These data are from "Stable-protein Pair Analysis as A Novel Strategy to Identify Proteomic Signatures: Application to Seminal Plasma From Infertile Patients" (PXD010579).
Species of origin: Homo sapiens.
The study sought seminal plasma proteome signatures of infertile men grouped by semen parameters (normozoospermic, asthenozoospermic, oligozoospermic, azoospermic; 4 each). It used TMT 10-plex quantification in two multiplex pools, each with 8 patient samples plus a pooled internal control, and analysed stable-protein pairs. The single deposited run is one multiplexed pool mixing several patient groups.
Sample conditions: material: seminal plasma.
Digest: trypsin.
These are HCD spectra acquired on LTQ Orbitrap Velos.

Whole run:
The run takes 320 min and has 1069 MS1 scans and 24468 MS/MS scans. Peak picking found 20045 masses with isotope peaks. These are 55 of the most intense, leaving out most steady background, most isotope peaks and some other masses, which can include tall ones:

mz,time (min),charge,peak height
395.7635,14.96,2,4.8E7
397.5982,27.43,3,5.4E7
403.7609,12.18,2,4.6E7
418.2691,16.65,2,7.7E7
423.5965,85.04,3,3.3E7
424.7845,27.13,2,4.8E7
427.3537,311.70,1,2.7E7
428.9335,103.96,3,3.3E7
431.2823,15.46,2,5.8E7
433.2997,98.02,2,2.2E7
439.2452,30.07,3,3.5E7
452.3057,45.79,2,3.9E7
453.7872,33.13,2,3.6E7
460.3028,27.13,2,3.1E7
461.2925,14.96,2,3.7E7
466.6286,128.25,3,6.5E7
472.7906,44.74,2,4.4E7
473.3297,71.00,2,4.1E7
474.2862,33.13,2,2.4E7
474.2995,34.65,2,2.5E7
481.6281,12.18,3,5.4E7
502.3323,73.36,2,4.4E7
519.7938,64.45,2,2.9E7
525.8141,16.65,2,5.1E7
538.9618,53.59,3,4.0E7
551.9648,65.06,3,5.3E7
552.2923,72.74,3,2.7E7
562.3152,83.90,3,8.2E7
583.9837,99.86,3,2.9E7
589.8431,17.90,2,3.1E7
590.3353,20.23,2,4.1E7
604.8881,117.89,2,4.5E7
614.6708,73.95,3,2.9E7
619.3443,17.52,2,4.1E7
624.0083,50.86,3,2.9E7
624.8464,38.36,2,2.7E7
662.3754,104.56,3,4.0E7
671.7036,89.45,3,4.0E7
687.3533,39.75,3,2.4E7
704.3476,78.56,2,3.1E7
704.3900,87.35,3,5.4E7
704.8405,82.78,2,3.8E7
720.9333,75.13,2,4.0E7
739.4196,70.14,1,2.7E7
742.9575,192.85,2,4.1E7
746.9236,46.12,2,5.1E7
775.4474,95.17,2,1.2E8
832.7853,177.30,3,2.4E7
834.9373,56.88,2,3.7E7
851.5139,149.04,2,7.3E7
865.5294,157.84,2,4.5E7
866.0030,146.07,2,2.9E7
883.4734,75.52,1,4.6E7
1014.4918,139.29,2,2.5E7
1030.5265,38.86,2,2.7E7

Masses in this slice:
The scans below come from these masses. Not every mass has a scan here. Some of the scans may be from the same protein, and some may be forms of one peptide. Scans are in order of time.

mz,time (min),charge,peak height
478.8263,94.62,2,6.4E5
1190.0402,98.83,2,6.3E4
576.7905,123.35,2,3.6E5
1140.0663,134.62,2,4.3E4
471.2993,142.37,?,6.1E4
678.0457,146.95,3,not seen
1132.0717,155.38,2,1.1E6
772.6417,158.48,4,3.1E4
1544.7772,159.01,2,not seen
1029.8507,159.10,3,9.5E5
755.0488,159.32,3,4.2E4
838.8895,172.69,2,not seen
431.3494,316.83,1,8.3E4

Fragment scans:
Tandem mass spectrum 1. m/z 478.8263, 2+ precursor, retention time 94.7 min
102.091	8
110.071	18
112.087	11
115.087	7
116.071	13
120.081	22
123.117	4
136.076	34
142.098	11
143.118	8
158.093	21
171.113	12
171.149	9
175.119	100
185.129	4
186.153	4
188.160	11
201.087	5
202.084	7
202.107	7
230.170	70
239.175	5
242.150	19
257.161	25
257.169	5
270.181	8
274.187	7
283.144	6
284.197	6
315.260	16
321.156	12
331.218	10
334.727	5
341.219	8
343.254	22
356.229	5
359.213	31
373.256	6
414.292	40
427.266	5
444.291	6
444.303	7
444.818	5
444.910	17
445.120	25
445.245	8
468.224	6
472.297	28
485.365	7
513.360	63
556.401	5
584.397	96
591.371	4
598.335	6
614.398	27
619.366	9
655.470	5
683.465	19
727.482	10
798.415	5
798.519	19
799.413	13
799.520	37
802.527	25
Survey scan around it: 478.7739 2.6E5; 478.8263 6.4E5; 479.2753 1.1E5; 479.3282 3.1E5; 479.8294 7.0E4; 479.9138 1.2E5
Assignment: (tmt)-LAVAVVR (confidence 0.99)
Fragment annotation: 112.087 immonium R-NH3, 143.118 int(AV-CO), 158.093 y1-NH3, 171.113 int(AV), 175.119 y1, 230.170 tag ion, 242.150 int(AVA), 257.161 y2-NH3, 270.181 int(VAV), 274.187 y2, 315.260 a1, 341.219 int(AVAV), 343.254 b1, 356.229 y3-NH3, 373.256 y3, 414.292 b2, 427.266 y4-NH3, 444.291 y4, 485.365 a3, 513.360 b3, 556.401 a4, 584.397 b4, 614.398 y6, 655.470 a5, 683.465 b5

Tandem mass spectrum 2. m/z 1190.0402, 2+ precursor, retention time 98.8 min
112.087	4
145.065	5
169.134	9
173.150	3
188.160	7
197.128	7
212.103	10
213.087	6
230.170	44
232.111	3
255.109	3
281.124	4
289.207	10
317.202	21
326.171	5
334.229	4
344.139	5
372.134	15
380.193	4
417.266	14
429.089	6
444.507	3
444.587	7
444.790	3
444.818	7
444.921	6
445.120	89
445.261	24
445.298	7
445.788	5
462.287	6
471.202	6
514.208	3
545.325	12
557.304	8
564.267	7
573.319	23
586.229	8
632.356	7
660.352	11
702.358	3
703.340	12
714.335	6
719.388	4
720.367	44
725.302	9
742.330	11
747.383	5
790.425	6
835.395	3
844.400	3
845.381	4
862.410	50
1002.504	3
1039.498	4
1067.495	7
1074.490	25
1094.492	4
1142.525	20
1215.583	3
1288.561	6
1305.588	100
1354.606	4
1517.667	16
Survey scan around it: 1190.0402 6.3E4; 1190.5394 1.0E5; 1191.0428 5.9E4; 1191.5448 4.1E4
Assignment: (tmt)-SQQSSDPDPNC(cam)VDRPVEGY (confidence 0.99)
Fragment annotation: 112.087 immonium R-NH3, 169.134 int(PV-CO), 197.128 int(PV), 212.103 int(PN), 213.087 int(DP), 230.170 tag ion, 289.207 a1, 317.202 b1, 326.171 int(PVE), 372.134 int(PNC(cam)), 417.266 a2, 445.261 b2, 471.202 int(PNC(cam)V), 545.325 a3, 564.267 y5, 573.319 b3, 586.229 int(PNC(cam)VD), 632.356 a4, 660.352 b4, 702.358 y6-H2O, 703.340 y6-NH3, 719.388 a5, 720.367 y6, 742.330 int(PNC(cam)VDR), 747.383 b5, 835.395 y7, 844.400 b6-H2O, 845.381 b6-NH3, 862.410 b6, 1074.490 b8, 1094.492 y9, 1288.561 y11-NH3, 1305.588 y11, 1517.667 y13

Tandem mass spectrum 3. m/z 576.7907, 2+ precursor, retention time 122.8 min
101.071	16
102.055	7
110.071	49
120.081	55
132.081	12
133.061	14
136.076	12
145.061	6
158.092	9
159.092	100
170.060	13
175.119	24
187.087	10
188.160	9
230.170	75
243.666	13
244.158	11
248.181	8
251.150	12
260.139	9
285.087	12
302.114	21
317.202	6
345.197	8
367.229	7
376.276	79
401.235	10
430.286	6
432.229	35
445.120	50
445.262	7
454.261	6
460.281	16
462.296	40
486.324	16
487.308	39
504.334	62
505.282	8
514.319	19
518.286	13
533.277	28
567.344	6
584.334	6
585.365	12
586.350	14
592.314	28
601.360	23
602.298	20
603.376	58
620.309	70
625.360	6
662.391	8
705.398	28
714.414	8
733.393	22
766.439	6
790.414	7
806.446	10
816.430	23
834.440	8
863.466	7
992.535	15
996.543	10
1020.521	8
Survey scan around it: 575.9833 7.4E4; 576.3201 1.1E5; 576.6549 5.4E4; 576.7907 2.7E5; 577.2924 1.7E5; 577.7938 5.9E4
Assignment: (tmt)-SDTSLTWN (confidence 0.98)
Fragment annotation: 133.061 y1, 159.092 immonium W, 230.170 tag ion, 302.114 y2-NH3, 317.202 b1, 432.229 b2, 505.282 a3, 533.277 b3, 592.314 a4, 602.298 b4-H2O, 620.309 b4, 705.398 a5, 733.393 b5, 806.446 a6, 816.430 b6-H2O, 834.440 b6, 1020.521 b7

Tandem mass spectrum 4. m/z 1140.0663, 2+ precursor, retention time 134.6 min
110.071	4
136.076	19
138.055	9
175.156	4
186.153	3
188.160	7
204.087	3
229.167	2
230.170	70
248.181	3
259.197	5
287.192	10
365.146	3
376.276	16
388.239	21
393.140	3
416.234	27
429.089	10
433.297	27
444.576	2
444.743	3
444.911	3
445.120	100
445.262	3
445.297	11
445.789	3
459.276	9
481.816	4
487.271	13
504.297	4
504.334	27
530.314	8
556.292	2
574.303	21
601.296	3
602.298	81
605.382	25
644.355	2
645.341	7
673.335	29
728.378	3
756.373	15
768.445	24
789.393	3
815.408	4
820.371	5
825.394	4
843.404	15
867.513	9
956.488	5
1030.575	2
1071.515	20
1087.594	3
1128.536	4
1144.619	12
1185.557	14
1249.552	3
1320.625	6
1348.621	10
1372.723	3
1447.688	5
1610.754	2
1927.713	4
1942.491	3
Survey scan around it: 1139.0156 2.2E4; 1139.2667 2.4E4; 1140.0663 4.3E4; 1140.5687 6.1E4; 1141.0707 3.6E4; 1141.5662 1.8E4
Assignment: (tmt)-GEADAM(ox)SLDGGYVYTAGK(tmt) (confidence 0.99)
Fragment annotation: 136.076 immonium Y, 230.170 tag ion, 259.197 a1, 287.192 b1, 376.276 y1, 388.239 a2, 393.140 int(DGGY), 416.234 b2, 433.297 y2, 459.276 a3, 487.271 b3, 504.334 y3, 574.303 a4, 602.298 b4, 605.382 y4, 645.341 a5, 673.335 b5, 756.373 b6-CH4SO, 768.445 y5, 820.371 b6, 843.404 b7-CH4SO, 867.513 y6, 956.488 b8-CH4SO, 1030.575 y7, 1071.515 b9-CH4SO, 1087.594 y8, 1128.536 b10-CH4SO, 1144.619 y9, 1185.557 b11-CH4SO, 1249.552 b11, 1348.621 b12-CH4SO, 1372.723 y11, 1447.688 b13-CH4SO, 1610.754 b14-CH4SO

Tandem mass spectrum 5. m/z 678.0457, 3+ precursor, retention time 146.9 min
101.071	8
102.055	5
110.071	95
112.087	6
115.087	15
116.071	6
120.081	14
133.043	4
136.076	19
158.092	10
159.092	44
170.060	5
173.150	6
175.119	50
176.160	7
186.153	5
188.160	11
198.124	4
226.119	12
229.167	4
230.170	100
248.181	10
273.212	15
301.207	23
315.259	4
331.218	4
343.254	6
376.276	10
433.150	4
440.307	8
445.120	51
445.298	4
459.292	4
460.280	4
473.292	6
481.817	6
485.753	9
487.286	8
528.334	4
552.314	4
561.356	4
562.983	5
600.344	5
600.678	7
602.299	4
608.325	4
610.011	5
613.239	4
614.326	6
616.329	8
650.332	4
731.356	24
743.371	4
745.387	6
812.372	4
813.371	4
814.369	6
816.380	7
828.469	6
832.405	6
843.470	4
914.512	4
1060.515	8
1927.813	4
Assignment: (tmt)-C(cam)VDRPVEGYLAVAVVR (confidence 0.45) / something unlisted (confidence 0.55)
Fragment annotation: 102.055 immonium E, 112.087 immonium R-NH3, 133.043 immonium C(cam), 136.076 immonium Y, 158.092 y1-NH3, 175.119 y1, 230.170 tag ion, 743.371 b4-NH3, 745.387 b11(2+)

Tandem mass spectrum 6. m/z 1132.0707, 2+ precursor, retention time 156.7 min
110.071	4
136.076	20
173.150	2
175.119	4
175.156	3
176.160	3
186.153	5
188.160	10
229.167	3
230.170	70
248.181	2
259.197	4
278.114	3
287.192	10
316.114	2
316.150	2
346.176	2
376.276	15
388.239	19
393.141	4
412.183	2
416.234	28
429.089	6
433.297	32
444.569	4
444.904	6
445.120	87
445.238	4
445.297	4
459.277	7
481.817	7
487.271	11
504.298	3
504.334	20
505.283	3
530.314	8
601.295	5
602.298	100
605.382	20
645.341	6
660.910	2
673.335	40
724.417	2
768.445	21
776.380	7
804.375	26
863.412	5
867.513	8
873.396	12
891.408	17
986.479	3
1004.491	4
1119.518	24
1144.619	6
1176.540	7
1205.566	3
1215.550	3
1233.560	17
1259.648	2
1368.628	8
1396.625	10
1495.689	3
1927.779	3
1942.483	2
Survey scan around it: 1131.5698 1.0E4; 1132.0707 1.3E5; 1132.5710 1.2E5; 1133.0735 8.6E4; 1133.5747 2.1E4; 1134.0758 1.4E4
Compared with scan 4, the neutral mass is about 15.99 Da lighter. Recurring here: scan 4's b5, y1, y2, y3, y4, y5, y6 and y9. Shifted by that mass: scan 4's b6 to 804.375, b11 to 1233.560.
Assignment: (tmt)-GEADAMSLDGGYVYTAGK(tmt) (confidence 0.99)
Fragment annotation: 136.076 immonium Y, 230.170 tag ion, 259.197 a1, 278.114 int(GGY), 287.192 b1, 316.114 int(EAD), 316.150 int(SLD), 376.276 y1, 388.239 a2, 393.141 int(DGGY), 416.234 b2, 433.297 y2, 459.277 a3, 487.271 b3, 504.334 y3, 602.298 b4, 605.382 y4, 645.341 a5, 673.335 b5, 768.445 y5, 776.380 a6, 804.375 b6, 863.412 a7, 867.513 y6, 873.396 b7-H2O, 891.408 b7, 986.479 b8-H2O, 1004.491 b8, 1119.518 b9, 1144.619 y9, 1176.540 b10, 1205.566 a11, 1215.550 b11-H2O, 1233.560 b11, 1259.648 y10, 1368.628 a12, 1396.625 b12, 1495.689 b13

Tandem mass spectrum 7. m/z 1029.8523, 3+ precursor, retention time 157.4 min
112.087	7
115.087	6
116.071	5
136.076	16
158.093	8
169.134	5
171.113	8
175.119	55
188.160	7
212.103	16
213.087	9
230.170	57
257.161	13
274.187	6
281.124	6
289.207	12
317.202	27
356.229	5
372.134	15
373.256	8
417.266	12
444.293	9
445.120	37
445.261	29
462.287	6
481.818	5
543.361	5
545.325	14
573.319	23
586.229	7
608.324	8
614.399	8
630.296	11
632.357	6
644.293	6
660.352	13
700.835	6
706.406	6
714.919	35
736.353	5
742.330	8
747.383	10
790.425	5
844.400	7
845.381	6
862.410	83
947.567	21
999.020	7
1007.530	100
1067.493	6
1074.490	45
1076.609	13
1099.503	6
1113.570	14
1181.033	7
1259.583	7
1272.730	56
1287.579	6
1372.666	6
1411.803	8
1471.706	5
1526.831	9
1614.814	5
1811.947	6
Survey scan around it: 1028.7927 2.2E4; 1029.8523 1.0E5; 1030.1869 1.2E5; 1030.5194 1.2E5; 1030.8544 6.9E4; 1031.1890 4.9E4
Against scan 2, this peptide measures about 708.47 Da heavier. The peaks in common include scan 2's b1, b2, b3, b4, b5, b6 and b8. Shifted by that mass: that scan's y5 to 1272.730 (y12 here).
Assignment: (tmt)-SQQSSDPDPNC(cam)VDRPVEGYLAVAVVR (confidence 0.99)
Fragment annotation: 112.087 immonium R-NH3, 136.076 immonium Y, 158.093 y1-NH3, 171.113 int(AV), 175.119 y1, 212.103 int(PN), 213.087 int(DP), 230.170 tag ion, 257.161 y2-NH3, 274.187 y2, 289.207 a1, 317.202 b1, 356.229 y3-NH3, 372.134 int(PNC(cam)), 373.256 y3, 417.266 a2, 444.293 y4, 445.261 b2, 543.361 y5, 545.325 a3, 573.319 b3, 586.229 int(PNC(cam)VD), 614.399 y6, 632.357 a4, 660.352 b4, 706.406 y13-NH3(2+), 714.919 y13(2+), 742.330 int(PNC(cam)VDR), 747.383 b5, 844.400 b6-H2O, 845.381 b6-NH3, 862.410 b6, 947.567 y9, 999.020 y18-NH3(2+), 1007.530 y18(2+), 1074.490 b8, 1076.609 y10, 1099.503 b18(2+), 1113.570 y20(2+), 1181.033 b19(2+), 1272.730 y12, 1411.803 y13-NH3, 1526.831 y14-NH3

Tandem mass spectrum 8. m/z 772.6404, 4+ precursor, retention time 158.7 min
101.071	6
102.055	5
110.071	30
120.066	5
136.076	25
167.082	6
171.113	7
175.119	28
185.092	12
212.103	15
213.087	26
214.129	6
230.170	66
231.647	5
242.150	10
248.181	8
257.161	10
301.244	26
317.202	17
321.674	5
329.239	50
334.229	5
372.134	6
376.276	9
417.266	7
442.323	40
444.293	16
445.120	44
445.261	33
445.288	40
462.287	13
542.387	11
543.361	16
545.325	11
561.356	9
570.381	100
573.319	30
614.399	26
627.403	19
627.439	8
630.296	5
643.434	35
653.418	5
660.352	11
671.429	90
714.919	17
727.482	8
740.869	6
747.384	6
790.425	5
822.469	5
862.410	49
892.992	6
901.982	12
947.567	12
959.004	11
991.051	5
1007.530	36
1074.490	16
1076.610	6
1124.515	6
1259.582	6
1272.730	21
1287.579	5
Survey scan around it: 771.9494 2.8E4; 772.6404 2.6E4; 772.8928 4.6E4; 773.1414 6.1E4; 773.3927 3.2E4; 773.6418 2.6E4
Same neutral mass as scan 7, in a different charge state. Shared peaks include scan 7's y4, y5, y6, y9, y10, y12, y13(2+) and y18(2+).
Assignment: (tmt)-SQQSSDPDPNC(cam)VDRPVEGYLAVAVVR (confidence 0.99)
Fragment annotation: 101.071 immonium Q, 102.055 immonium E, 136.076 immonium Y, 175.119 y1, 230.170 tag ion, 242.150 int(AVA), 257.161 y2-NH3, 317.202 b1, 372.134 int(PNC(cam)), 417.266 a2, 444.293 y4, 445.261 b2, 543.361 y5, 545.325 a3, 573.319 b3, 614.399 y6, 660.352 b4, 714.919 y13(2+), 727.482 y7, 747.384 b5, 862.410 b6, 901.982 y16(2+), 947.567 y9, 959.004 y17(2+), 1007.530 y18(2+), 1074.490 b8, 1076.610 y10, 1272.730 y12

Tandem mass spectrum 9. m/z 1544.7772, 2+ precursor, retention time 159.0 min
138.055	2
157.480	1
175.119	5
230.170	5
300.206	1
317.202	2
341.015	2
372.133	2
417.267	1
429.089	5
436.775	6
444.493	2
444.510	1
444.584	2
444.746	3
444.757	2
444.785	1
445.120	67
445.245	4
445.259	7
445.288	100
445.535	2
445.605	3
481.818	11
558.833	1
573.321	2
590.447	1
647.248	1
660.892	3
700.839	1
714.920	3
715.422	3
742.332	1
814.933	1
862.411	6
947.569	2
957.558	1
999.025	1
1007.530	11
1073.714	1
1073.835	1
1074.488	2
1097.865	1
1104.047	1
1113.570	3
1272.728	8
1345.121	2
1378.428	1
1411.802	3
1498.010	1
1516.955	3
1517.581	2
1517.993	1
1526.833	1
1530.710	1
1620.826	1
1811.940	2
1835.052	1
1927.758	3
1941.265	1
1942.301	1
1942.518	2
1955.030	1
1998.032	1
Assignment: (tmt)-SQQSSDPDPNC(cam)VDRPVEGYLAVAVVR via the M+1 peak (confidence 0.90)
Fragment annotation: 175.119 y1, 230.170 tag ion, 317.202 b1, 417.267 a2, 445.259 b2, 573.321 b3, 714.920 y13(2+), 715.422 y13(2+) 13C, 862.411 b6, 947.569 y9, 999.025 y18-NH3(2+), 1007.530 y18(2+), 1074.488 b8, 1113.570 y20(2+), 1272.728 y12, 1411.802 y13-NH3, 1526.833 y14-NH3

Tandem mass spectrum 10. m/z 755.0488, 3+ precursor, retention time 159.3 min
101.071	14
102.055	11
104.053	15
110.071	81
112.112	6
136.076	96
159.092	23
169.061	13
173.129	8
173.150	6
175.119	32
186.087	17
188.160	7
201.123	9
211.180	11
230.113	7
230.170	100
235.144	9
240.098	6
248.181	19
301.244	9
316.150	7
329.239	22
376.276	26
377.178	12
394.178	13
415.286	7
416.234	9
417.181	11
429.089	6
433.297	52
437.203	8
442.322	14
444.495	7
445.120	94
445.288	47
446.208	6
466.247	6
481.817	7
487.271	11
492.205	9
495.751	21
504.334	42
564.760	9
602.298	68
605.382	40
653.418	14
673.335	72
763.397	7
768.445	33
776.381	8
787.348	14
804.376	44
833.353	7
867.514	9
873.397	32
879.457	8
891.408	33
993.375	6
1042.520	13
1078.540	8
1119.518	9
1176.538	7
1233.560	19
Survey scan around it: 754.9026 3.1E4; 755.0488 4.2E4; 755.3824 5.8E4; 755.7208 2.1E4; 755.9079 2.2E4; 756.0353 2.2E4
Same neutral mass as scan 6, at another charge, but 3 min later. Shared peaks include that scan's b10, b11, y1, y2, y3, y4, y5 and y6.
Assignment: (tmt)-GEADAMSLDGGYVYTAGK(tmt) (confidence 0.99)
Fragment annotation: 102.055 immonium E, 104.053 immonium M, 136.076 immonium Y, 173.129 int(SL-CO), 201.123 int(SL), 230.113 int(TAG), 230.170 tag ion, 316.150 int(SLD), 376.276 y1, 415.286 y2-H2O, 416.234 b2, 433.297 y2, 487.271 b3, 504.334 y3, 602.298 b4, 605.382 y4, 673.335 b5, 768.445 y5, 776.381 a6, 804.376 b6, 867.514 y6, 873.397 b7-H2O, 891.408 b7, 1119.518 b9, 1176.538 b10, 1233.560 b11

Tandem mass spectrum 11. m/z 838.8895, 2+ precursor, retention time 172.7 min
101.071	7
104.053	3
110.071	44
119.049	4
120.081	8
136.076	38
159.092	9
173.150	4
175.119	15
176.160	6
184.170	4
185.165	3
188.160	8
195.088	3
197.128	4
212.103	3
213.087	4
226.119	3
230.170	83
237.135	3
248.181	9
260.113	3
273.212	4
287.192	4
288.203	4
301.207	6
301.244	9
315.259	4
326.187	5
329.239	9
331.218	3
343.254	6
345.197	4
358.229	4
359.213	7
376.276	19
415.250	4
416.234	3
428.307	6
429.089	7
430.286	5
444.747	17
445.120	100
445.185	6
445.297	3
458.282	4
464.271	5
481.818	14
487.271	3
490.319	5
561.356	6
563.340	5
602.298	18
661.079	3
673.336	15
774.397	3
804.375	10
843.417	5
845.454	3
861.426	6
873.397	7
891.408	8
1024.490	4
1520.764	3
Relative to scan 10, the neutral mass is about 586.36 Da lighter. Recurring here: scan 10's b2, b3, b4, b5, b6 and b7.
Assignment: (tmt)-GEADAMSLDGGYVY (confidence 0.75) / something unlisted (confidence 0.25)
Fragment annotation: 104.053 immonium M, 136.076 immonium Y, 230.170 tag ion, 287.192 b1, 416.234 b2, 487.271 b3, 602.298 b4, 673.336 b5, 804.375 b6, 873.397 y8, 891.408 b7

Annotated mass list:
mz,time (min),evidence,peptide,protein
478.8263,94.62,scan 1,(tmt)-LAVAVVR,LTF
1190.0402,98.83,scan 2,(tmt)-SQQSSDPDPNC(cam)VDRPVEGY,LTF
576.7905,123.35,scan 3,(tmt)-SDTSLTWN,LTF
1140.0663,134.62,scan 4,(tmt)-GEADAM(ox)SLDGGYVYTAGK(tmt),LTF
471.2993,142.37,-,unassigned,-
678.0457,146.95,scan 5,(tmt)-C(cam)VDRPVEGYLAVAVVR (only a guess),"LTF, if the peptide is right"
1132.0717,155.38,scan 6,(tmt)-GEADAMSLDGGYVYTAGK(tmt),LTF
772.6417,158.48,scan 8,(tmt)-SQQSSDPDPNC(cam)VDRPVEGYLAVAVVR,LTF
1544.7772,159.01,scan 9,(tmt)-SQQSSDPDPNC(cam)VDRPVEGYLAVAVVR via the M+1 peak,LTF
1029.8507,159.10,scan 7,(tmt)-SQQSSDPDPNC(cam)VDRPVEGYLAVAVVR,LTF
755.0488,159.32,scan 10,(tmt)-GEADAMSLDGGYVYTAGK(tmt),LTF
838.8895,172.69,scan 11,(tmt)-GEADAMSLDGGYVY (uncertain),"LTF, if the peptide is right"
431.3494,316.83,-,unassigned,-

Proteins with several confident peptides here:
- Scans 1, 2, 3, 4, 6, 7, 8, 9 and 10: 5 peptides of Lactotransferrin (LTF, P02788). These scans cover residues 406-423, 436-461 and 463-470 of its 710 residues. Scans 5 and 11 may belong here too.